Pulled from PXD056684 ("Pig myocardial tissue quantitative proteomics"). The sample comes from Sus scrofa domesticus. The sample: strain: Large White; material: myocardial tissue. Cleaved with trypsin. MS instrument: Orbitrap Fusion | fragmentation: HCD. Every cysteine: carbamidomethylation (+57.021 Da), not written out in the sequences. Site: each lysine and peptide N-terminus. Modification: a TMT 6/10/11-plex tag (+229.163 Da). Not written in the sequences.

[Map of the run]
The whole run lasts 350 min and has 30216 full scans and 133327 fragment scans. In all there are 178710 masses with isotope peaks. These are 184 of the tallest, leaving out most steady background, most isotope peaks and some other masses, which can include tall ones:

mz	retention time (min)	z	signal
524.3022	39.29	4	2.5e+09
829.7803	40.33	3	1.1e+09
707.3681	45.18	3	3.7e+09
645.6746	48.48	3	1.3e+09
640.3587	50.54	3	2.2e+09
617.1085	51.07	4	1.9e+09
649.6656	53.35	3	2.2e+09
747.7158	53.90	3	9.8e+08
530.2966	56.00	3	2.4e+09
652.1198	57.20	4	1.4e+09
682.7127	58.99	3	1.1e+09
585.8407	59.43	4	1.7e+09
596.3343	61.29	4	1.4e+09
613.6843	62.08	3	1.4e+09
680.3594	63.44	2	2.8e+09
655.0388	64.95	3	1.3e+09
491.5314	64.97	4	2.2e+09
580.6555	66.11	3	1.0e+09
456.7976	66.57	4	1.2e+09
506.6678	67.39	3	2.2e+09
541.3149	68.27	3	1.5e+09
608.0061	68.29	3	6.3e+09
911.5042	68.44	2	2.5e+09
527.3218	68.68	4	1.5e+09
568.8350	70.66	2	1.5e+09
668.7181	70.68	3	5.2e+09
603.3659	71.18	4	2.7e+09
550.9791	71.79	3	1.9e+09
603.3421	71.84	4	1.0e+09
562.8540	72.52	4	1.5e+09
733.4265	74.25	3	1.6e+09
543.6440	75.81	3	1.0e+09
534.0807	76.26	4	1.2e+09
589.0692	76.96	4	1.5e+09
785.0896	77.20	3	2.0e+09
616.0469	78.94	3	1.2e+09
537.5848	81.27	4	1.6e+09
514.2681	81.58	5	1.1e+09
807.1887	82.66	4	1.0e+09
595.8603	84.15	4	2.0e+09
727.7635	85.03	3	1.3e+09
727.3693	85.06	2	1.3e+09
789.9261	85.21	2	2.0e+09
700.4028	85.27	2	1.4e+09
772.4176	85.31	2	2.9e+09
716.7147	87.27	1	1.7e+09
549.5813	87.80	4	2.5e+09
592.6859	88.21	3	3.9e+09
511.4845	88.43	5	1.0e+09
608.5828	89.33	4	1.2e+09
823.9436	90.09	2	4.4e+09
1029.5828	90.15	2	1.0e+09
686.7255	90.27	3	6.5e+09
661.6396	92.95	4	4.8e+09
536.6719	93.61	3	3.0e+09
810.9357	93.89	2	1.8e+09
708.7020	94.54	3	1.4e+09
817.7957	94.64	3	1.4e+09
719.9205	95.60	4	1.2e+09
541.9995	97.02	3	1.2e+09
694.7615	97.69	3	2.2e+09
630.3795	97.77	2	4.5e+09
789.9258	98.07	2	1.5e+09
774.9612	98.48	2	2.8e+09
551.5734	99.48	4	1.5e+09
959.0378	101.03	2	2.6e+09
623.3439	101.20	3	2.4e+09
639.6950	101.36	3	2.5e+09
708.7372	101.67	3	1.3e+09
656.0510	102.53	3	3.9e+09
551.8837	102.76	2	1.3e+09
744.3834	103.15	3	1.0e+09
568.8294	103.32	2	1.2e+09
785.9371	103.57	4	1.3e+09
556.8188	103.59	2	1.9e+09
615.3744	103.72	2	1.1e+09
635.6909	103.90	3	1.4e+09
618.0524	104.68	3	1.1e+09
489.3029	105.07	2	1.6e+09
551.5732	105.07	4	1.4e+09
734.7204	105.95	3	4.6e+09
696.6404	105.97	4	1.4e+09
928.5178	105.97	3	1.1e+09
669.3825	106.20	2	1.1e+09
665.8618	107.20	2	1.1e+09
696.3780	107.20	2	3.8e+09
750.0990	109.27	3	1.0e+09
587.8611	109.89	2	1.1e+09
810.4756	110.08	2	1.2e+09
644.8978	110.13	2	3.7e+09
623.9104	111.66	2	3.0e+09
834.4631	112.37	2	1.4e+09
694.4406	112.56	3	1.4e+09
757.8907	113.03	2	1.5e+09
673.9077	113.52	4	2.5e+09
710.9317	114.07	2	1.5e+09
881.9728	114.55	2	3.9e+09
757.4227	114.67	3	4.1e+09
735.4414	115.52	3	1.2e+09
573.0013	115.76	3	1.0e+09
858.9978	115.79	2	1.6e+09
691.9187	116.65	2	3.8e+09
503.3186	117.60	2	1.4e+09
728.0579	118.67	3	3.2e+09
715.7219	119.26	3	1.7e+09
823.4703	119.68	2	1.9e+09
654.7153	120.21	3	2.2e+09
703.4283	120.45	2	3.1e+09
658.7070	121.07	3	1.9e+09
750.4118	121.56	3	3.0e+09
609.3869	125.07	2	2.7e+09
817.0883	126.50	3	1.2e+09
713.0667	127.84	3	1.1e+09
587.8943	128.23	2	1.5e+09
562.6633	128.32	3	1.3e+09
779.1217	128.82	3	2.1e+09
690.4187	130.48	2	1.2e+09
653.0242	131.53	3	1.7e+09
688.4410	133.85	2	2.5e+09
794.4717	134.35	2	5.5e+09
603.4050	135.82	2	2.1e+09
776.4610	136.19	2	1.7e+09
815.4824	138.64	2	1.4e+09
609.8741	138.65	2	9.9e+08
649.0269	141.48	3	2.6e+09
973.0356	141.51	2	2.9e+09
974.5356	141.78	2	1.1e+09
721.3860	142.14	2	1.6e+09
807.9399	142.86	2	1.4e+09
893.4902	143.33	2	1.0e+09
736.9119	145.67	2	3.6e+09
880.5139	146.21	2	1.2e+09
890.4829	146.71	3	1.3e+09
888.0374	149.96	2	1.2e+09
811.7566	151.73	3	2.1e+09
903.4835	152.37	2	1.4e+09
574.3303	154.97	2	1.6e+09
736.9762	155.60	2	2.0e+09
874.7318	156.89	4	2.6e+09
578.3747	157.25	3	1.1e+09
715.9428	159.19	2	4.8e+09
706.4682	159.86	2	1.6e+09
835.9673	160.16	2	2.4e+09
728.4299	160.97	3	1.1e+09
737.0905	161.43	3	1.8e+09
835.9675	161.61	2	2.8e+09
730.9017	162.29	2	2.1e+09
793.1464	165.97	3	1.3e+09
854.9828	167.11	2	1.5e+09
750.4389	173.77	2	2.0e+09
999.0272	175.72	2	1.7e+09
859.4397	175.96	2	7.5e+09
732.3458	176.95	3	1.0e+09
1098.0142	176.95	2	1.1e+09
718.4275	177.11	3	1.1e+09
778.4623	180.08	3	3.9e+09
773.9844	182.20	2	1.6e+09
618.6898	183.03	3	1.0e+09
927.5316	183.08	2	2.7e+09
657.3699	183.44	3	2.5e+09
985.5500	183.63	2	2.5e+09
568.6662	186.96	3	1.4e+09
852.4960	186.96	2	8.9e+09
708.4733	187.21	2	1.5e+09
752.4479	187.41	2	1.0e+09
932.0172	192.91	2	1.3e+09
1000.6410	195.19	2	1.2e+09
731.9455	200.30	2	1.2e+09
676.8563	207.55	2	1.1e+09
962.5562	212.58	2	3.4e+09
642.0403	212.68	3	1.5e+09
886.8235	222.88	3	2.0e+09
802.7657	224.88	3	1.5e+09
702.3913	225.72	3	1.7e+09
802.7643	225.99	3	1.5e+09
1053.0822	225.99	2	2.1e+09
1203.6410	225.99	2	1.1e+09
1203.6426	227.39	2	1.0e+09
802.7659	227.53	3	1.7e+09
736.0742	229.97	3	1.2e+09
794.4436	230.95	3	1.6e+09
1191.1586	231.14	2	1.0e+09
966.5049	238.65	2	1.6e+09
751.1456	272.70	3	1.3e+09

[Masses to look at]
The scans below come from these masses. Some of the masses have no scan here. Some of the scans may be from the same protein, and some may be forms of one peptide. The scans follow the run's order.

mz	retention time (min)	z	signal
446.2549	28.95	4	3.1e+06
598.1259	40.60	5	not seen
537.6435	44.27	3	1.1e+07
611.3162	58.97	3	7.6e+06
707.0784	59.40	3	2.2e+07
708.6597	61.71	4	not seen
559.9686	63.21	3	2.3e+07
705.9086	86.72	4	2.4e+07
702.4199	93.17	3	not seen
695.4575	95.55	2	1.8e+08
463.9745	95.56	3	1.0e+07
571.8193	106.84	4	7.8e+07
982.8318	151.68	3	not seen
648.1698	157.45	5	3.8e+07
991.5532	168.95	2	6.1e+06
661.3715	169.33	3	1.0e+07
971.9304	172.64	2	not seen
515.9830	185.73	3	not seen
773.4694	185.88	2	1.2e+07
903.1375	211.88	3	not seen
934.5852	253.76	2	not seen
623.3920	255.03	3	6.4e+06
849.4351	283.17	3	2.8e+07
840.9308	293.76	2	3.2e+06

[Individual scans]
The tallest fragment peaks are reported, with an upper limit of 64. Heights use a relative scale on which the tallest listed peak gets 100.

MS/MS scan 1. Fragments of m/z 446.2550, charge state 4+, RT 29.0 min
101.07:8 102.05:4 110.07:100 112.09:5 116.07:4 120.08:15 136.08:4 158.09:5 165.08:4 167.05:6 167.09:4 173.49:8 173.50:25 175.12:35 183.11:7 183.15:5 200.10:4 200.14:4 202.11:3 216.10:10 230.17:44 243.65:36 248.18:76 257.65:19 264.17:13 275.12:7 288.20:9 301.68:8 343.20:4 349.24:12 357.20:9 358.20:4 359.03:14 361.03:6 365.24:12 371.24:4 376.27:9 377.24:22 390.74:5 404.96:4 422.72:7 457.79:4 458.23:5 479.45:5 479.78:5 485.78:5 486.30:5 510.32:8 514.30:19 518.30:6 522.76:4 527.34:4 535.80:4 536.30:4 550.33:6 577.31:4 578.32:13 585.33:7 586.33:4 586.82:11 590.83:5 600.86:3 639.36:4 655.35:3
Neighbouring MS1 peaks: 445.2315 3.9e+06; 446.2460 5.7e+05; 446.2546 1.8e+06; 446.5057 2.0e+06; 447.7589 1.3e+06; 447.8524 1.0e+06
Fragment ions:
m/z 175.12: y(1) +R
m/z 527.34: y(4) +PVR
m/z 264.17: y(4)++
m/z 485.78: y(8)++
m/z 377.24: b(1) +F
m/z 514.30: b(2) +H
m/z 257.65: b(2)++
m/z 585.33: b(3) +A
m/z 357.20: b(4)++ +Q
m/z 158.09: y(1)-NH3
m/z 510.32: y(4)-NH3
m/z 639.36: y(5)-NH3
m/z 590.83: y(10)-NH3++
m/z 349.24: a(1)
m/z 486.30: a(2)
m/z 101.07: immonium Q
m/z 102.05: immonium E
m/z 110.07: immonium H
m/z 112.09: immonium R-NH3
m/z 120.08: immonium F
m/z 230.17: tag ion
Peptide: FHAQVSQVEPVRR [99%]

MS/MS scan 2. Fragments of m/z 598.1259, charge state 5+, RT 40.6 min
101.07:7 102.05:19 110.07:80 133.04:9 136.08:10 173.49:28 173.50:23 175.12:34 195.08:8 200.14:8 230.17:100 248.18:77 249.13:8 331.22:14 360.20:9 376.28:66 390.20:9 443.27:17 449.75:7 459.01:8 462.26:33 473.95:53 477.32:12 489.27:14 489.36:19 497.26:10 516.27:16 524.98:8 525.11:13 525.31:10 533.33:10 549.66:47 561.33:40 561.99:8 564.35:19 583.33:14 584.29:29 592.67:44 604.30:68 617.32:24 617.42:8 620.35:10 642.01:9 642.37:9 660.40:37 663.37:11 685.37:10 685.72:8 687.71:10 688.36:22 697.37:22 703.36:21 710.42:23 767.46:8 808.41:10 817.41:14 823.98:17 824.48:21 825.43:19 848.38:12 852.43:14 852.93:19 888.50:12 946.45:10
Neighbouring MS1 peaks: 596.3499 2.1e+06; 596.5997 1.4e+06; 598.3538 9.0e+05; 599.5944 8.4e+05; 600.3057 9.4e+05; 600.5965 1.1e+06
Fragment ions:
m/z 376.28: y(1) +K
m/z 477.32: y(2) +T
m/z 564.35: y(3) +S
m/z 497.26: y(7)++
m/z 852.43: y(14)++
m/z 687.71: y(15)+++ +K
m/z 331.22: b(1) +T
m/z 462.26: b(2) +M
m/z 561.33: b(3) +V
m/z 660.40: b(4) +V
m/z 533.33: a(3)
m/z 685.37: internal KPDD
m/z 102.05: immonium E
m/z 110.07: immonium H
m/z 230.17: tag ion
m/z 852.93: y(14)++ 13C
Peptide: TMVVHEKPDDLGRGGNEESTK [99%]

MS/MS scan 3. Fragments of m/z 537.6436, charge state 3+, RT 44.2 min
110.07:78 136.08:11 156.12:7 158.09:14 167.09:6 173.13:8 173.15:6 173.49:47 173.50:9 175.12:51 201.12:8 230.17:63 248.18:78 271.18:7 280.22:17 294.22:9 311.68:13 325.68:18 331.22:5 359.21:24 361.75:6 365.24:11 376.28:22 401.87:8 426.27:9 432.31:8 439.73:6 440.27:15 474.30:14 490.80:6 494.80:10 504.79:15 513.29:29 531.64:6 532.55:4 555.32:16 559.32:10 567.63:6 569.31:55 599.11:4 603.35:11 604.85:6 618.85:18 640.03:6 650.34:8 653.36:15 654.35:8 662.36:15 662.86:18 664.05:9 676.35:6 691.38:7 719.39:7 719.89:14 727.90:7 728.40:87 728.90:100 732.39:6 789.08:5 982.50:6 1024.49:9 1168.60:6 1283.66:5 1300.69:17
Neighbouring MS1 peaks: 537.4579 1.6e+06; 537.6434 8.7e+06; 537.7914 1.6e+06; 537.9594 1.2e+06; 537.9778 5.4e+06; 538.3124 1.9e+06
Fragment ions:
m/z 175.12: y(1) +R
m/z 474.30: y(4) +VSL
m/z 603.35: y(5) +E
m/z 732.39: y(6) +E
m/z 1024.49: y(8) +YE
m/z 294.22: b(1)++ +K
m/z 440.27: b(3)++ +YE
m/z 504.79: b(4)++ +E
m/z 569.31: b(5)++ +E
m/z 618.85: b(6)++ +V
m/z 662.36: b(7)++ +S
m/z 158.09: y(1)-NH3
m/z 271.18: y(2)-NH3
m/z 653.36: b(7)-H2O++
m/z 531.64: p-H2O+++
m/z 136.08: immonium Y
m/z 230.17: tag ion
m/z 662.86: b(7)++ 13C
Peptide: KYEEEVSLR [99%]

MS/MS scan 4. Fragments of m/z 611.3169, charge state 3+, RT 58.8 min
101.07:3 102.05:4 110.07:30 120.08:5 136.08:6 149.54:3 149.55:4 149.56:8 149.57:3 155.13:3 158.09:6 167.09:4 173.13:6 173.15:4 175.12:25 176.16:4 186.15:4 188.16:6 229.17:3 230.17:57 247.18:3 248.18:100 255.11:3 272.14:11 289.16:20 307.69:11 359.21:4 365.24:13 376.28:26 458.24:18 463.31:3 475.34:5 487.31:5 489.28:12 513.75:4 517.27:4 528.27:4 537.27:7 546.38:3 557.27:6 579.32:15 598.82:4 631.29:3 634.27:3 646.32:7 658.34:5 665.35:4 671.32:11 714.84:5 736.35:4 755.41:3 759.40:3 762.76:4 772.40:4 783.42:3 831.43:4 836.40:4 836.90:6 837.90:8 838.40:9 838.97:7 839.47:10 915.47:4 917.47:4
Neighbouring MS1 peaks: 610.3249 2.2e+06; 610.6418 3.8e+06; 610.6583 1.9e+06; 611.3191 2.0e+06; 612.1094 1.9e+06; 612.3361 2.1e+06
Fragment ions:
m/z 175.12: y(1) +R
m/z 289.16: y(2) +N
m/z 517.27: y(4) +LD
m/z 646.32: y(5) +E
m/z 759.40: y(6) +L
m/z 917.47: y(8) +AS
m/z 307.69: b(3)++ +RLD
m/z 915.47: b(6) +GED
m/z 458.24: b(6)++
m/z 537.27: b(8)++ +AS
m/z 658.34: b(10)++ +LE
m/z 772.40: b(12)++ +LD
m/z 158.09: y(1)-NH3
m/z 272.14: y(2)-NH3
m/z 714.84: y(13)-H2O++
m/z 783.42: b(5)-NH3
m/z 528.27: b(8)-H2O++
m/z 102.05: immonium E
m/z 230.17: tag ion
Peptide: RLDGEDASLELDNR [99%]

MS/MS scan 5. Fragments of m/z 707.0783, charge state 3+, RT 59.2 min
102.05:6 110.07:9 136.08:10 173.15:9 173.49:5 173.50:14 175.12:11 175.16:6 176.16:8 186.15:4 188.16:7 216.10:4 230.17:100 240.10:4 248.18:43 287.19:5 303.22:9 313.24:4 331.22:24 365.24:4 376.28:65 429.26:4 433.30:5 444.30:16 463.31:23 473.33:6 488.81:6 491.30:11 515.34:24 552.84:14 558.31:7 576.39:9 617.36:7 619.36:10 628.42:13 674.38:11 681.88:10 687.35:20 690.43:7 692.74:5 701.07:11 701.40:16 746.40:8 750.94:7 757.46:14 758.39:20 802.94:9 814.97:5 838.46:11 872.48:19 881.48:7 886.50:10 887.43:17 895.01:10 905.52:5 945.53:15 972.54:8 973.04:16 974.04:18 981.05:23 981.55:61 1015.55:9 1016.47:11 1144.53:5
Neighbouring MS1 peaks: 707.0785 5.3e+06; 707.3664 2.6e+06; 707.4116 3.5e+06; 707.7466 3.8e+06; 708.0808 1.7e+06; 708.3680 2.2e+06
Fragment ions:
m/z 376.28: y(1) +K
m/z 491.30: y(2) +D
m/z 619.36: y(3) +Q
m/z 488.81: y(4)++ +K
m/z 552.84: y(5)++ +Q
m/z 617.36: y(6)++ +E
m/z 681.88: y(7)++ +E
m/z 746.40: y(8)++ +E
m/z 802.94: y(9)++ +L
m/z 838.46: y(10)++ +A
m/z 895.01: y(11)++ +L
m/z 331.22: b(1) +T
m/z 444.30: b(2) +L
m/z 515.34: b(3) +A
m/z 628.42: b(4) +L
m/z 757.46: b(5) +E
m/z 886.50: b(6) +E
m/z 1015.55: b(7) +E
m/z 750.94: b(9)++ +QK
m/z 814.97: b(10)++ +Q
m/z 872.48: b(11)++ +D
m/z 303.22: a(1)
m/z 701.07: p-H2O+++
m/z 701.40: p-NH3+++
m/z 102.05: immonium E
m/z 230.17: tag ion
Peptide: TLALEEEQKQDK [99%]
Looks chimeric with: QAEEAEEQANTNLSK/3 at m/z 707.37, with b(2) 429.26, y(2) 463.31, b(3) 558.31, y(3) 576.39, b(4) 687.35, y(4) 690.43, b(5) 758.39, b(6) 887.43, y(6) 905.52, b(7) 1016.47, b(8) 1144.53

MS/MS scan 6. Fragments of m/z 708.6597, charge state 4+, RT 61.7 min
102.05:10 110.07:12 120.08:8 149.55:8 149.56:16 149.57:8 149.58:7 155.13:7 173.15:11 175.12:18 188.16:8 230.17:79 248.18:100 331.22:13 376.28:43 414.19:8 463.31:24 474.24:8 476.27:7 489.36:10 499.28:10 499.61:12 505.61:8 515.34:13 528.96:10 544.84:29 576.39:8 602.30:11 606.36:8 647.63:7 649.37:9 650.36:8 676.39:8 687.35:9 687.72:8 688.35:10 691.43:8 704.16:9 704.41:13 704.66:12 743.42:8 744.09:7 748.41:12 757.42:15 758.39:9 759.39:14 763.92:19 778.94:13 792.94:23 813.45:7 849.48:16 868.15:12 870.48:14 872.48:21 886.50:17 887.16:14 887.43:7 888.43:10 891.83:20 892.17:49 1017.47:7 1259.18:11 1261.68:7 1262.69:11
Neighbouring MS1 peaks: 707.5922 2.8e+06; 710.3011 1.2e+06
Compared with scan 5, this peptide measures about 712.40 Da heavier. Shared peaks include that scan's b(1), b(3), b(6) and b(11)++.
Fragment ions:
m/z 544.84: y(5)++
m/z 606.36: y(9)+++
m/z 649.37: y(10)+++ +E
m/z 331.22: b(1) +T
m/z 515.34: b(3) +LA
m/z 886.50: b(6) +LEE
m/z 872.48: b(11)++
m/z 744.09: b(13)+++ +KE
m/z 704.16: p-H2O++++
m/z 704.41: p-NH3++++
m/z 102.05: immonium E
m/z 230.17: tag ion
m/z 704.66: p-NH3++++ 13C
Peptide: TLALEEEQKQDKEKPE [90%]
Looks chimeric with: QAEEAEEQANTNLSK/3 at m/z 707.36, with y(1) 376.28, y(2) 463.31, y(3) 576.39, b(4) 687.35, b(5) 758.39, b(6) 887.43

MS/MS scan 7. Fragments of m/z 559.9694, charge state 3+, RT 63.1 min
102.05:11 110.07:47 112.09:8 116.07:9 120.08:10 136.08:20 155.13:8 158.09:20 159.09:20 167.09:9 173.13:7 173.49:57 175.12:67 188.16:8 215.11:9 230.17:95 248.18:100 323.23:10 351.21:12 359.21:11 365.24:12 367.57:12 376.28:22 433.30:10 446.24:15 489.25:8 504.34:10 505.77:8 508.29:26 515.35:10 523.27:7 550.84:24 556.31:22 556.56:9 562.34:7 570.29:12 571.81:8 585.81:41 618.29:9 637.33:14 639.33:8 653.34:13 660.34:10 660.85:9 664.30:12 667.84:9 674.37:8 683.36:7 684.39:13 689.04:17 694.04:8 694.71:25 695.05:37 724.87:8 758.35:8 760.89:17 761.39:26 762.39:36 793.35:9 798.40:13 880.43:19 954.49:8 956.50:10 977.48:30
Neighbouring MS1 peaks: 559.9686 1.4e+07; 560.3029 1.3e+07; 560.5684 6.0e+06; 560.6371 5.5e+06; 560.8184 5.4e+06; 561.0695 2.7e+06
Fragment ions:
m/z 175.12: y(1) +R
m/z 508.29: y(4) +YIG
m/z 637.33: y(5) +E
m/z 880.43: y(7) +GW
m/z 977.48: y(8) +P
m/z 660.34: y(11)++ +SVR
m/z 359.21: b(1) +E
m/z 446.24: b(2) +S
m/z 351.21: b(4)++ +VR
m/z 585.81: b(8)++
m/z 158.09: y(1)-NH3
m/z 215.11: y(2)-NH3
m/z 684.39: b(4)-NH3
m/z 102.05: immonium E
m/z 112.09: immonium R-NH3
m/z 136.08: immonium Y
m/z 159.09: immonium W
m/z 230.17: tag ion
Peptide: ESVRPGWEYIGR [99%]

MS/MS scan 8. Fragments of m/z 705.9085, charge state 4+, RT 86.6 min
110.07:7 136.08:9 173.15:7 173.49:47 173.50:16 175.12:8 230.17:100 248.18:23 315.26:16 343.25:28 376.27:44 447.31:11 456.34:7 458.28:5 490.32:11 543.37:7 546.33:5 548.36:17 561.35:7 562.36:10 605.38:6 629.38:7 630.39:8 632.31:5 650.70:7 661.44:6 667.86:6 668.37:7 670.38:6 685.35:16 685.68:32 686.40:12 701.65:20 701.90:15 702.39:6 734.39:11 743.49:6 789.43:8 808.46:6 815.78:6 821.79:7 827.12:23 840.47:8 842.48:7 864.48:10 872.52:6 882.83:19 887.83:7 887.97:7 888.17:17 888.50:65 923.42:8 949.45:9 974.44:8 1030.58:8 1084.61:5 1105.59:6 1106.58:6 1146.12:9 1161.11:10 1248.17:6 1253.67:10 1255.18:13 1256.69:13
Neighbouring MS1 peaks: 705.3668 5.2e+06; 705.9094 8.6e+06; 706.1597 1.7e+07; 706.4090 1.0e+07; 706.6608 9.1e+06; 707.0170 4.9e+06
Fragment ions:
m/z 376.27: y(1) +K
m/z 734.39: y(5)
m/z 546.33: y(6)++ +K
m/z 667.86: y(8)++ +EN
m/z 343.25: b(1) +I
m/z 456.34: b(2) +I
m/z 543.37: b(3) +S
m/z 630.39: b(4) +S
m/z 743.49: b(5) +I
m/z 872.52: b(6) +E
m/z 808.46: b(10)++
m/z 815.78: b(16)+++
m/z 315.26: a(1)
m/z 701.65: p-NH3++++
m/z 230.17: tag ion
m/z 668.37: y(8)++ 13C
m/z 701.90: p-NH3++++ 13C
Peptide: IISSIEQKEENKGGEDK [99%]
Looks chimeric with: VTAQGPGLEPSGNIANK/3 at m/z 704.40, with y(2) 490.32, y(3) 561.35, b(4) 629.38, b(5) 686.40, b(7) 840.47

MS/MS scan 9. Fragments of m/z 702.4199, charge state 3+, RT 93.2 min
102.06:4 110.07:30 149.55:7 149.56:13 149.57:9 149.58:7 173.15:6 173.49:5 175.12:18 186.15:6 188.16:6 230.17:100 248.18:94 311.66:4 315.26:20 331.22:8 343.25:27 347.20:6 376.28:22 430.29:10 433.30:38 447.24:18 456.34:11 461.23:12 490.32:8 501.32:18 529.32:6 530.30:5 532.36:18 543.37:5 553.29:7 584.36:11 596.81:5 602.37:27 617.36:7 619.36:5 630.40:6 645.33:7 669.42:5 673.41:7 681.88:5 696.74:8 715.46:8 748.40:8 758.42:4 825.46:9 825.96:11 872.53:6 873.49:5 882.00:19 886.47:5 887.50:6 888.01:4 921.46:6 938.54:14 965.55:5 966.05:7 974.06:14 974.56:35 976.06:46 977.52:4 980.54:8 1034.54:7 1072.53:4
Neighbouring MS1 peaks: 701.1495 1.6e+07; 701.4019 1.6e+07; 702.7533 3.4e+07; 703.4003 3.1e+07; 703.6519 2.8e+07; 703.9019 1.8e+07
Against scan 8, the neutral mass is about 715.37 Da lighter. Shared peaks include scan 8's b(1), b(2), b(3), b(4), b(6) and y(1).
Fragment ions:
m/z 376.28: y(1) +K
m/z 490.32: y(2) +N
m/z 619.36: y(3) +E
m/z 748.40: y(4) +E
m/z 617.36: y(6)++ +QK
m/z 681.88: y(7)++ +E
m/z 825.46: y(10)++ +SSI
m/z 882.00: y(11)++ +I
m/z 343.25: b(1) +I
m/z 456.34: b(2) +I
m/z 543.37: b(3) +S
m/z 630.40: b(4) +S
m/z 872.53: b(6) +IE
m/z 873.49: y(11)-NH3++
m/z 315.26: a(1)
m/z 696.74: p-NH3+++
m/z 102.06: immonium E
m/z 230.17: tag ion
m/z 825.96: y(10)++ 13C
Peptide: IISSIEQKEENK [99%]

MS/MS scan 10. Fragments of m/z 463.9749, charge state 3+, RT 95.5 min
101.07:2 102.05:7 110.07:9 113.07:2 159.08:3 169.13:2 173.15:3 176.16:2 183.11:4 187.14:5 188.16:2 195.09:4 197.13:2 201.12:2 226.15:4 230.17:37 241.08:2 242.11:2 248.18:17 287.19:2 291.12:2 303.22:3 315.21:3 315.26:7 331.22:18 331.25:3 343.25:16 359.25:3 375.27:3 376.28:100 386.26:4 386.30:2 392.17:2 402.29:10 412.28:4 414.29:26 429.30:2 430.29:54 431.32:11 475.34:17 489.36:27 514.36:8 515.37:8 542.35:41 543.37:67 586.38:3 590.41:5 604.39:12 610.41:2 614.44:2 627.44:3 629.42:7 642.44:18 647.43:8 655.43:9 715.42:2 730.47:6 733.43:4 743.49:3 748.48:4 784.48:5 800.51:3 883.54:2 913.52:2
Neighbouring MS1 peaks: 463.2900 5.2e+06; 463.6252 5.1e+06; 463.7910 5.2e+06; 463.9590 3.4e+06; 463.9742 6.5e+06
Fragment ions:
m/z 376.28: y(1) +K
m/z 489.36: y(2) +I
m/z 590.41: y(3) +T
m/z 647.43: y(4) +G
m/z 748.48: y(5) +T
m/z 331.22: b(1) +T
m/z 430.29: b(2) +V
m/z 543.37: b(3) +L
m/z 642.44: b(4) +V
m/z 743.49: b(5) +T
m/z 800.51: b(6) +G
m/z 359.25: y(1)-NH3
m/z 287.19: y(3)-NH3++
m/z 629.42: y(4)-H2O
m/z 315.21: y(4)-H2O++
m/z 730.47: y(5)-H2O
m/z 412.28: b(2)-H2O
m/z 883.54: b(7)-H2O
m/z 303.22: a(1)
m/z 402.29: a(2)
m/z 515.37: a(3)
m/z 614.44: a(4)
m/z 159.08: internal TG
m/z 183.11: internal VT-H2O
m/z 201.12: internal VT
m/z 230.17: tag ion
Peptide: TVLVTGTIK [99%]

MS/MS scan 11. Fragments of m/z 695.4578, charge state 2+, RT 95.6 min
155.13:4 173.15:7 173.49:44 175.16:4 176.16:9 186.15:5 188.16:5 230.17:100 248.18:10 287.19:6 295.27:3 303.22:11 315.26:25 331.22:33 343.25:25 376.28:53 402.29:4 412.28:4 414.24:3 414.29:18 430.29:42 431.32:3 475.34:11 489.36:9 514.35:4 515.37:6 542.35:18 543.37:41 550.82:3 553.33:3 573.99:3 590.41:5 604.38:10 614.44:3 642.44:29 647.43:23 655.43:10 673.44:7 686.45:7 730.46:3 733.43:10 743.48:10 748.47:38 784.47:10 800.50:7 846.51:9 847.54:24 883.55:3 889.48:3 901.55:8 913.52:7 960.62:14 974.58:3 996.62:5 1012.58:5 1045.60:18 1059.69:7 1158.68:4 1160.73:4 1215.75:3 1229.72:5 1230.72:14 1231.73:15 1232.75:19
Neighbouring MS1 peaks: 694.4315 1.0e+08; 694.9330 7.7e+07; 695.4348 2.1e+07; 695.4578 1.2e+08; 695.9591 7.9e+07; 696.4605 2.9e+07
The same neutral mass as scan 10, in a different charge state and at about the same time. Shared peaks include scan 10's b(4), b(5), b(6), y(1), y(2), y(3), y(4) and y(5).
Fragment ions:
m/z 376.28: y(1) +K
m/z 489.36: y(2) +I
m/z 590.41: y(3) +T
m/z 647.43: y(4) +G
m/z 748.47: y(5) +T
m/z 847.54: y(6) +V
m/z 960.62: y(7) +L
m/z 1059.69: y(8) +V
m/z 331.22: b(1) +T
m/z 430.29: b(2) +V
m/z 543.37: b(3) +L
m/z 642.44: b(4) +V
m/z 743.48: b(5) +T
m/z 800.50: b(6) +G
m/z 901.55: b(7) +T
m/z 730.46: y(5)-H2O
m/z 412.28: b(2)-H2O
m/z 883.55: b(7)-H2O
m/z 996.62: b(8)-H2O
m/z 303.22: a(1)
m/z 402.29: a(2)
m/z 515.37: a(3)
m/z 614.44: a(4)
m/z 686.45: p-H2O++
m/z 230.17: tag ion
Peptide: TVLVTGTIK [99%]
Looks chimeric with: IAQLEEVK/2 at m/z 694.43, with b(2) 414.29, y(2) 475.34, b(3) 542.35, y(3) 604.38, b(4) 655.43, y(4) 733.43, b(5) 784.47, y(5) 846.51, b(6) 913.52, b(7) 1012.58, y(7) 1045.60

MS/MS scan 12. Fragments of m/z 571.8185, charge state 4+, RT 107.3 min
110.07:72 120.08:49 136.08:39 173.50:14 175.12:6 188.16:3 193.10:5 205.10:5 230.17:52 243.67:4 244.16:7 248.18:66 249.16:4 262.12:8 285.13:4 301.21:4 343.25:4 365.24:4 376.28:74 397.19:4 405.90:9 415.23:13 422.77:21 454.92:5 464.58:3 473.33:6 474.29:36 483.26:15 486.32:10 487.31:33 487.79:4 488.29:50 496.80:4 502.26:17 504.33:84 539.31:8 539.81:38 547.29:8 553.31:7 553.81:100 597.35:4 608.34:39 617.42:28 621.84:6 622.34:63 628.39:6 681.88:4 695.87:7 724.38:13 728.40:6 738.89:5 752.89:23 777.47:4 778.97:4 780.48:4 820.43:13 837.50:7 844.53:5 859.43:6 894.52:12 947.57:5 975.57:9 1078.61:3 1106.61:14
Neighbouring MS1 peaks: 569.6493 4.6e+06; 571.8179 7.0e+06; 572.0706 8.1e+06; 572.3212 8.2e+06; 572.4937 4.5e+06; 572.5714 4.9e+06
Fragment ions: no ion series assigned
Peptide: not identified

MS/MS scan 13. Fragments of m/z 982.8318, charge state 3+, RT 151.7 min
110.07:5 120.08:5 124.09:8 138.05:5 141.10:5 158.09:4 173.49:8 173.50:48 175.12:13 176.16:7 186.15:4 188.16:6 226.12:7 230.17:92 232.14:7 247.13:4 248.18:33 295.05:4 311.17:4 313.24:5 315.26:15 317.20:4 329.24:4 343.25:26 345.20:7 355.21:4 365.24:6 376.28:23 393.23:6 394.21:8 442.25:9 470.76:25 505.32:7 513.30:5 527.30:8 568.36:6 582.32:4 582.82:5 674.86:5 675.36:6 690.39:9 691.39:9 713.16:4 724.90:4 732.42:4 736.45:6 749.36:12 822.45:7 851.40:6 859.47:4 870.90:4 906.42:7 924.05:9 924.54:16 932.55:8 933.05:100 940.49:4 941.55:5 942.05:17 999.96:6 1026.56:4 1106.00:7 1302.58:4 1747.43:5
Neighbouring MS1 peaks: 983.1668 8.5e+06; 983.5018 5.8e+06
Fragment ions: no ion series assigned
Peptide: unidentified

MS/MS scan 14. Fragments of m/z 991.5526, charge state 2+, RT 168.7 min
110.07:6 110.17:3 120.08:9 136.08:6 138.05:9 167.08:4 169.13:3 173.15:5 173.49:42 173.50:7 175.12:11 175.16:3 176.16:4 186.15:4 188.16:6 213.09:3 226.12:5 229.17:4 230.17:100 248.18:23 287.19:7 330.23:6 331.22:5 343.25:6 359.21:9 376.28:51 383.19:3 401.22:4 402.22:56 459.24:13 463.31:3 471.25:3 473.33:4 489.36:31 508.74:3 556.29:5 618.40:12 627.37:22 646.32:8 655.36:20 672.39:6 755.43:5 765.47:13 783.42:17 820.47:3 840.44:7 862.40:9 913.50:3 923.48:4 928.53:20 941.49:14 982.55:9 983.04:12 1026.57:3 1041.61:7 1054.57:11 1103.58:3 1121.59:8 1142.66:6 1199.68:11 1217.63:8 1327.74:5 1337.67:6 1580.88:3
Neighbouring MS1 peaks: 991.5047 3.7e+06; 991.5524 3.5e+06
Fragment ions:
m/z 376.28: y(1) +K
m/z 489.36: y(2) +L
m/z 618.40: y(3) +E
m/z 765.47: y(4) +F
m/z 928.53: y(5) +Y
m/z 1041.61: y(6) +I
m/z 1142.66: y(7) +T
m/z 1199.68: y(8) +G
m/z 1327.74: y(9) +Q
m/z 1580.88: y(12) +GPV
m/z 287.19: b(1) +G
m/z 402.22: b(2) +D
m/z 459.24: b(3) +G
m/z 556.29: b(4) +P
m/z 655.36: b(5) +V
m/z 783.42: b(6) +Q
m/z 840.44: b(7) +G
m/z 941.49: b(8) +T
m/z 1054.57: b(9) +I
m/z 1217.63: b(10) +Y
m/z 923.48: b(8)-H2O
m/z 627.37: a(5)
m/z 755.43: a(6)
m/z 1026.57: a(9)
m/z 982.55: p-H2O++
m/z 983.04: p-NH3++
m/z 120.08: immonium F
m/z 136.08: immonium Y
m/z 230.17: tag ion
Peptide: GDGPVQGTIYFELK [99%]

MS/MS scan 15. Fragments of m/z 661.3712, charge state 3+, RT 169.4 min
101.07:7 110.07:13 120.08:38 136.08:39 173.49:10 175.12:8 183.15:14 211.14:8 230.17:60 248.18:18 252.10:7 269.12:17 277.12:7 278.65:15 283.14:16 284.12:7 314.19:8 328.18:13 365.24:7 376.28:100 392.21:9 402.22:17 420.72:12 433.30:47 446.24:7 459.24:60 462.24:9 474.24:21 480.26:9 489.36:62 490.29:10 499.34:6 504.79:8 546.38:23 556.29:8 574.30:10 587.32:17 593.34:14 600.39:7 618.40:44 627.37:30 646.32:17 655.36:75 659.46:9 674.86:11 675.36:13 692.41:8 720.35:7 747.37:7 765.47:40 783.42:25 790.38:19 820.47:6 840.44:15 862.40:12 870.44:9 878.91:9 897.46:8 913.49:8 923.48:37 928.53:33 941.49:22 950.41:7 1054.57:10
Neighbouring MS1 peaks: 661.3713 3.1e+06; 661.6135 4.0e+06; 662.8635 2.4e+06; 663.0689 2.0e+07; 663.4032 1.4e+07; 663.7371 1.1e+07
Same neutral mass as scan 14, at another charge. Shared peaks include that scan's b(7), b(8), b(9), y(1), y(2), y(3), y(4) and y(5).
Fragment ions:
m/z 376.28: y(1) +K
m/z 489.36: y(2) +L
m/z 618.40: y(3) +E
m/z 765.47: y(4) +F
m/z 928.53: y(5) +Y
m/z 402.22: b(2) +GD
m/z 459.24: b(3) +G
m/z 556.29: b(4) +P
m/z 655.36: b(5) +V
m/z 783.42: b(6) +Q
m/z 840.44: b(7) +G
m/z 941.49: b(8) +T
m/z 1054.57: b(9) +I
m/z 600.39: y(3)-H2O
m/z 923.48: b(8)-H2O
m/z 627.37: a(5)
m/z 913.49: a(8)
m/z 277.12: internal FE
m/z 101.07: immonium Q
m/z 120.08: immonium F
m/z 136.08: immonium Y
m/z 230.17: tag ion
Peptide: GDGPVQGTIYFELK [99%]

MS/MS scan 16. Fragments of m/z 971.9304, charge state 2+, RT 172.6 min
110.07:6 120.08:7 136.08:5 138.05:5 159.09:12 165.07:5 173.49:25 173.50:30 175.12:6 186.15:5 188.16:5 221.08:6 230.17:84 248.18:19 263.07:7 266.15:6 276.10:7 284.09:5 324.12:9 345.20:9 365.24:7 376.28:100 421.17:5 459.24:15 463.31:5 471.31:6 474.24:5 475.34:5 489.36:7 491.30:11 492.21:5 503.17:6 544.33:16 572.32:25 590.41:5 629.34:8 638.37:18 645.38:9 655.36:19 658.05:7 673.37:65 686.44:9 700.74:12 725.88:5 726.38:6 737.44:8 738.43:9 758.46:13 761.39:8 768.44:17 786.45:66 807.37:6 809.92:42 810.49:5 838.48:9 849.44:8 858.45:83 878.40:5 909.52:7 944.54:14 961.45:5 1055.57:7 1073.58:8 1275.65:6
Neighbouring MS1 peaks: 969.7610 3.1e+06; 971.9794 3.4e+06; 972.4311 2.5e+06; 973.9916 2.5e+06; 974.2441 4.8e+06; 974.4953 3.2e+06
Fragment ions:
m/z 221.08: y(2) +DS
m/z 345.20: b(1) +D
m/z 459.24: b(2) +N
m/z 572.32: b(3) +L
m/z 673.37: b(4) +T
m/z 786.45: b(5) +L
m/z 1073.58: b(7) +WT
m/z 1275.65: b(9) +SD
m/z 503.17: y(5)-H2O
m/z 655.36: b(4)-H2O
m/z 768.44: b(5)-H2O
m/z 1055.57: b(7)-H2O
m/z 544.33: a(3)
m/z 645.38: a(4)
m/z 758.46: a(5)
m/z 159.09: immonium W
m/z 230.17: tag ion
Peptide: DNLTLWTSDM(ox)QGDDS [99%]

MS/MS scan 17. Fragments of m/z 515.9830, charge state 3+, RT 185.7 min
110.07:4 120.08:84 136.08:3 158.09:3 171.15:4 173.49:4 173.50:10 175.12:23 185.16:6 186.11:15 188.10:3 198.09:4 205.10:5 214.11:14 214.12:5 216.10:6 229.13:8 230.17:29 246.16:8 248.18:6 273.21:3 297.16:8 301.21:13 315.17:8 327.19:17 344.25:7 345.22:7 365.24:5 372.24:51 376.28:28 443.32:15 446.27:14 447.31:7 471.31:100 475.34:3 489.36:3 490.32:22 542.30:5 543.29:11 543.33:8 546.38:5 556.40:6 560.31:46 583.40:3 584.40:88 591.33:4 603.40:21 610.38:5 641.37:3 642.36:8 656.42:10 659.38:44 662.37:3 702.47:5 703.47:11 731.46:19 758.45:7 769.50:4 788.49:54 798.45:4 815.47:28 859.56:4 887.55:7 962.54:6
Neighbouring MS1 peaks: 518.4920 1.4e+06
Fragment ions:
m/z 175.12: y(1) +R
m/z 246.16: y(2) +A
m/z 345.22: y(3) +V
m/z 446.27: y(4) +T
m/z 560.31: y(5) +N
m/z 659.38: y(6) +V
m/z 758.45: y(7) +V
m/z 815.47: y(8) +G
m/z 962.54: y(9) +F
m/z 301.21: b(1) +A
m/z 372.24: b(2) +A
m/z 471.31: b(3) +V
m/z 584.40: b(4) +L
m/z 731.46: b(5) +F
m/z 788.49: b(6) +G
m/z 887.55: b(7) +V
m/z 158.09: y(1)-NH3
m/z 229.13: y(2)-NH3
m/z 542.30: y(5)-H2O
m/z 543.29: y(5)-NH3
m/z 641.37: y(6)-H2O
m/z 642.36: y(6)-NH3
m/z 798.45: y(8)-NH3
m/z 273.21: a(1)
m/z 344.25: a(2)
m/z 443.32: a(3)
m/z 556.40: a(4)
m/z 703.47: a(5)
m/z 859.56: a(7)
m/z 188.10: internal NT-CO
m/z 198.09: internal NT-H2O
m/z 205.10: internal FG
m/z 214.12: internal VN
m/z 216.10: internal NT
m/z 297.16: internal VNT-H2O
m/z 315.17: internal VNT
m/z 120.08: immonium F
m/z 230.17: tag ion
Peptide: AAVLFGVVNTVAR [99%]

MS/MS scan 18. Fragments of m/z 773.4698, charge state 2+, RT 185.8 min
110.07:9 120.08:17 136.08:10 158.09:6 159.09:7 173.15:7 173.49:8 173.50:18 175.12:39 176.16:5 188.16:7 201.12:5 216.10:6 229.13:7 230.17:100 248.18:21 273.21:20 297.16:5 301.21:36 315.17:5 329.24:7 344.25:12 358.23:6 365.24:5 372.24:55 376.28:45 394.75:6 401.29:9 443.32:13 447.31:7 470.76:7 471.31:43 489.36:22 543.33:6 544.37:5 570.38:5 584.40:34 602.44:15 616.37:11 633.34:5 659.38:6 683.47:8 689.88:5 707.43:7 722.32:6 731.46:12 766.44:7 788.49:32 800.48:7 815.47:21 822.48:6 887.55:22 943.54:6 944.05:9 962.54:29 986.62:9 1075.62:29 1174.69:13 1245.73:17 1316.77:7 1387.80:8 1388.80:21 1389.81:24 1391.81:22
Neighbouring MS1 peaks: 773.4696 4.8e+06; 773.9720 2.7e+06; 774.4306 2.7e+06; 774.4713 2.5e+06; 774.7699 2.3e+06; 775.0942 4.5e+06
The same neutral mass as scan 17, in a different charge state and at about the same time. Shared peaks include that scan's b(4), b(5), b(6), b(7), y(1), y(6), y(8) and y(9).
Fragment ions:
m/z 175.12: y(1) +R
m/z 659.38: y(6)
m/z 815.47: y(8) +GV
m/z 962.54: y(9) +F
m/z 1075.62: y(10) +L
m/z 1174.69: y(11) +V
m/z 1245.73: y(12) +A
m/z 301.21: b(1) +A
m/z 372.24: b(2) +A
m/z 471.31: b(3) +V
m/z 584.40: b(4) +L
m/z 731.46: b(5) +F
m/z 788.49: b(6) +G
m/z 887.55: b(7) +V
m/z 986.62: b(8) +V
m/z 158.09: y(1)-NH3
m/z 229.13: y(2)-NH3
m/z 273.21: a(1)
m/z 344.25: a(2)
m/z 443.32: a(3)
m/z 201.12: internal TV
m/z 216.10: internal NT
m/z 297.16: internal VNT-H2O
m/z 315.17: internal VNT
m/z 120.08: immonium F
m/z 230.17: tag ion
Peptide: AAVLFGVVNTVAR [99%]

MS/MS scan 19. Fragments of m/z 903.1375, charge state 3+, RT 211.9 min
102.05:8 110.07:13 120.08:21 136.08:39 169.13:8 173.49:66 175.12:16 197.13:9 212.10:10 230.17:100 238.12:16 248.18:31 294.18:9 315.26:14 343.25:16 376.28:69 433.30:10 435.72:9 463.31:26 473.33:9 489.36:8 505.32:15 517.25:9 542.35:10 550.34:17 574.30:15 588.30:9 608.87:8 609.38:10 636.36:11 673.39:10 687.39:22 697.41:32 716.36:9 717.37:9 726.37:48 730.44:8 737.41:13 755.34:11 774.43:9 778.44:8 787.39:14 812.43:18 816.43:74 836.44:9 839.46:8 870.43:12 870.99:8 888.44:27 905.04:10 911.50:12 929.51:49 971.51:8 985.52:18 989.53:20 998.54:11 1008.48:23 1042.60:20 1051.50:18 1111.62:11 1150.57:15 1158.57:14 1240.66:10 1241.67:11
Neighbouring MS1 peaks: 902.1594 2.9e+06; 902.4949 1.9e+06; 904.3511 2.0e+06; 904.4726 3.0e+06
Fragment ions:
m/z 175.12: y(1) +R
m/z 836.44: y(7)
m/z 1008.48: y(9) +GD
m/z 542.35: b(3) +AIQ
m/z 673.39: b(4) +M
m/z 774.43: b(5) +T
m/z 989.53: b(7) +QS
m/z 717.37: y(6)-H2O
m/z 971.51: b(7)-H2O
m/z 230.17: tag ion
Peptide: AIQMTQSPASLAASLGDTVSITCR [90%]

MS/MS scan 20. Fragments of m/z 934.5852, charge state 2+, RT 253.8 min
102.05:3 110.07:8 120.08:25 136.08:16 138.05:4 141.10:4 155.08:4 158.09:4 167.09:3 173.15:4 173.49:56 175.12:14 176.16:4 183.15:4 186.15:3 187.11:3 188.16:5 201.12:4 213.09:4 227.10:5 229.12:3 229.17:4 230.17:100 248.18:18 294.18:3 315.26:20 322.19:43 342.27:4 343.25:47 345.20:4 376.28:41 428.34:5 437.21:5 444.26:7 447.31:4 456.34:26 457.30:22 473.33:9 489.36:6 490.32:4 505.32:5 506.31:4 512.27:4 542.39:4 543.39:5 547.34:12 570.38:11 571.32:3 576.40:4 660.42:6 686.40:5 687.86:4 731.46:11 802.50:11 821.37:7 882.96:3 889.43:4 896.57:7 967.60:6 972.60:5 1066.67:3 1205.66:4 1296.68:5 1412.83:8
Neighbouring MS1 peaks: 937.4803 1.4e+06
Fragment ions:
m/z 376.28: y(1) +K
m/z 490.32: y(2) +N
m/z 547.34: y(3) +G
m/z 660.42: y(4) +L
m/z 731.46: y(5) +A
m/z 802.50: y(6) +A
m/z 972.60: y(8) +AV
m/z 1412.83: y(12)
m/z 343.25: b(1) +I
m/z 456.34: b(2) +L
m/z 896.57: b(6)
m/z 967.60: b(7) +A
m/z 1066.67: b(8) +V
m/z 315.26: a(1)
m/z 428.34: a(2)
m/z 512.27: internal PTLEA
m/z 102.05: immonium E
m/z 230.17: tag ion
Peptide: ILPTLEAVAALGNK [99%]

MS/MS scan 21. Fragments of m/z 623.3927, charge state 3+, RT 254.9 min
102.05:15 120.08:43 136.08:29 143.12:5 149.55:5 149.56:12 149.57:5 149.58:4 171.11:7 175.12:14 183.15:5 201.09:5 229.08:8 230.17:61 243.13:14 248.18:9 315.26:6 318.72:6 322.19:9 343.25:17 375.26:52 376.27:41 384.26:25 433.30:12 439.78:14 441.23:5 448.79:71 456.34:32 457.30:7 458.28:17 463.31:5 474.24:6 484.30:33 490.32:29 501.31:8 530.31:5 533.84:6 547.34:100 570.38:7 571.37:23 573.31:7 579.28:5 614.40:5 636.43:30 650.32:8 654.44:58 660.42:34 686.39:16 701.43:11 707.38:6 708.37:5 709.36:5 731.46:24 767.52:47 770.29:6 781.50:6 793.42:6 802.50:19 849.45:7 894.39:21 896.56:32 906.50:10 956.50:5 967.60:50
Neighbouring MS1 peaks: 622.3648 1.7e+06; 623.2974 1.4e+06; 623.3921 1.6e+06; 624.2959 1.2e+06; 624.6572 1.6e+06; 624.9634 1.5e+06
Same neutral mass as scan 20, at another charge. Recurring here: scan 20's b(6), b(7), y(1), y(2), y(3), y(4), y(5) and y(6).
Fragment ions:
m/z 376.27: y(1) +K
m/z 490.32: y(2) +N
m/z 547.34: y(3) +G
m/z 660.42: y(4) +L
m/z 731.46: y(5) +A
m/z 802.50: y(6) +A
m/z 343.25: b(1) +I
m/z 456.34: b(2) +L
m/z 654.44: b(4) +PT
m/z 767.52: b(5) +L
m/z 896.56: b(6) +E
m/z 967.60: b(7) +A
m/z 530.31: y(3)-NH3
m/z 636.43: b(4)-H2O
m/z 315.26: a(1)
m/z 143.12: internal AV-CO
m/z 171.11: internal AV
m/z 201.09: internal EA
m/z 243.13: internal LE
m/z 441.23: internal PTLE
m/z 102.05: immonium E
m/z 230.17: tag ion
Peptide: ILPTLEAVAALGNK [99%]

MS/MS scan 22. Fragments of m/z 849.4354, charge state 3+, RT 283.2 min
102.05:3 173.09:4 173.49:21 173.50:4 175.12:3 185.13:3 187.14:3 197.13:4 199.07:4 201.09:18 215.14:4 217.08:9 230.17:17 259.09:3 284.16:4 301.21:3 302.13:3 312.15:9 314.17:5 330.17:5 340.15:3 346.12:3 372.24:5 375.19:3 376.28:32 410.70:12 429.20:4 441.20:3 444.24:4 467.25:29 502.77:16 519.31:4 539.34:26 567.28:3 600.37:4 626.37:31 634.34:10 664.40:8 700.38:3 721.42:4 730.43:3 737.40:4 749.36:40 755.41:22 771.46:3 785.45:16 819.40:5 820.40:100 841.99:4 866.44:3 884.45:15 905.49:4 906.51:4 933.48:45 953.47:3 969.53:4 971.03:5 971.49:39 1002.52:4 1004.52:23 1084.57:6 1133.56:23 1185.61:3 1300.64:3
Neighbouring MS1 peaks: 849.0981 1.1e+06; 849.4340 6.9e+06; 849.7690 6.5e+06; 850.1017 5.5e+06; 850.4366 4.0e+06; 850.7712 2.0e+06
Fragment ions:
m/z 376.28: y(1) +K
m/z 539.34: y(2) +Y
m/z 626.37: y(3) +S
m/z 755.41: y(4) +E
m/z 884.45: y(5) +E
m/z 971.49: y(6) +S
m/z 1084.57: y(7) +L
m/z 1185.61: y(8) +T
m/z 1300.64: y(9) +D
m/z 301.21: b(1) +A
m/z 372.24: b(2) +A
m/z 519.31: b(3) +F
m/z 634.34: b(4) +D
m/z 749.36: b(5) +D
m/z 820.40: b(6) +A
m/z 933.48: b(7) +I
m/z 1004.52: b(8) +A
m/z 1133.56: b(9) +E
m/z 737.40: y(4)-H2O
m/z 866.44: y(5)-H2O
m/z 953.47: y(6)-H2O
m/z 905.49: a(7)
m/z 173.09: internal AE-CO
m/z 185.13: internal AI
m/z 187.14: internal TL-CO
m/z 197.13: internal TL-H2O
m/z 199.07: internal DT-H2O
m/z 201.09: internal AE
m/z 215.14: internal TL
m/z 217.08: internal DT
m/z 259.09: internal EE
m/z 312.15: internal LDT-H2O
m/z 314.17: internal IAE
m/z 330.17: internal LDT
m/z 346.12: internal SEE
m/z 429.20: internal AELD
m/z 102.05: immonium E
m/z 230.17: tag ion
Peptide: AAFDDAIAELDTLSEESYK [99%]

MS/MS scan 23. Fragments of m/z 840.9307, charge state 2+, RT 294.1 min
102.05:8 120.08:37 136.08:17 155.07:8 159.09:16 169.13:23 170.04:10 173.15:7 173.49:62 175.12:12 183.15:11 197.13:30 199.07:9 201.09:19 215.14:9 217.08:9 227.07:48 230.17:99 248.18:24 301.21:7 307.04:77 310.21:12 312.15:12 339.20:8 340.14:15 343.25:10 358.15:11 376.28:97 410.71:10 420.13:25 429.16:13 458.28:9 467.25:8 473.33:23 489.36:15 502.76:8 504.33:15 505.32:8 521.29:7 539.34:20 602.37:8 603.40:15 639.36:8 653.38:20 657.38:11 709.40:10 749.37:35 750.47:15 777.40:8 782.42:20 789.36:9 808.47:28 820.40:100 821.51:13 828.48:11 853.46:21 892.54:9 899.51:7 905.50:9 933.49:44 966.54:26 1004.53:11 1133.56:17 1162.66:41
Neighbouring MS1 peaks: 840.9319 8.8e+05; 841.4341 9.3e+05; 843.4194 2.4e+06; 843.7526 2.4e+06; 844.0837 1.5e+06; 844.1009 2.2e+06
Against scan 22, the neutral mass is about 865.44 Da lighter. Shared peaks include scan 22's b(1), b(5), b(6), b(7), b(8) and b(9).
Fragment ions:
m/z 301.21: b(1) +A
m/z 749.37: b(5)
m/z 820.40: b(6) +A
m/z 933.49: b(7) +I
m/z 1004.53: b(8) +A
m/z 1133.56: b(9) +E
m/z 905.50: a(7)
m/z 102.05: immonium E
m/z 120.08: immonium F
m/z 230.17: tag ion
Peptide: AAFDDAIAELDTLS [75%]

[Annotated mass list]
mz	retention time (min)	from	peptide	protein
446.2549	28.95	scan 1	FHAQVSQVEPVRR	HHATL
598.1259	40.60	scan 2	TMVVHEKPDDLGRGGNEESTK	SOD1
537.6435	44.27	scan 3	KYEEEVSLR	-
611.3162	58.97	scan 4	RLDGEDASLELDNR	Actin-binding LIM protein 2 (A0A8D1BUF0)
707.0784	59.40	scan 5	TLALEEEQKQDK	HHATL
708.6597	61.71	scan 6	TLALEEEQKQDKEKPE	HHATL
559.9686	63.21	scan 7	ESVRPGWEYIGR	HHATL
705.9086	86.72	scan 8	IISSIEQKEENKGGEDK	YWHAE
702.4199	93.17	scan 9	IISSIEQKEENK	YWHAE
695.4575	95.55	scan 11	TVLVTGTIK	SOD1
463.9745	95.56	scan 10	TVLVTGTIK	SOD1
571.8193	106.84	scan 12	unassigned	-
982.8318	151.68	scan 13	unassigned	-
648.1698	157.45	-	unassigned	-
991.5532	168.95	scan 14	GDGPVQGTIYFELK	SOD1
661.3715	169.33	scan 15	GDGPVQGTIYFELK	SOD1
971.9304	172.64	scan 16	DNLTLWTSDM(ox)QGDDS	a variant or close relative of YWHAE
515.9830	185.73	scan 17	AAVLFGVVNTVAR	HHATL
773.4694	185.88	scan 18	AAVLFGVVNTVAR	HHATL
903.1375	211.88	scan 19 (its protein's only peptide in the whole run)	AIQMTQSPASLAASLGDTVSITCR	Ig-like domain-containing protein (A0A4X1SRA0) (rests on one peptide)
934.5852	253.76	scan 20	ILPTLEAVAALGNK	ILF2
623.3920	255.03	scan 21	ILPTLEAVAALGNK	ILF2
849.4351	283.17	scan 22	AAFDDAIAELDTLSEESYK	YWHAE
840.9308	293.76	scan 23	AAFDDAIAELDTLS (uncertain)	YWHAE, if the peptide is right

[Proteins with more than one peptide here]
- Scans 1, 5, 6, 7, 17 and 18: 5 peptides of Hedgehog acyltransferase like (HHATL, A0A8D0W508). These scans cover residues 81-92, 264-276, 339-351 and 525-540 of its 540 residues.
- Scans 2, 10, 11, 14 and 15: 3 peptides of Superoxide dismutase [Cu-Zn] (SOD1, P04178). These scans cover residues 11-24, 28-36 and 116-136 of its 153 residues.
- Scans 8, 9, 16 and 22: 4 peptides of 14-3-3 protein epsilon (YWHAE, A0A8D0XST7) or of its close relatives. Scan 23 may belong here too.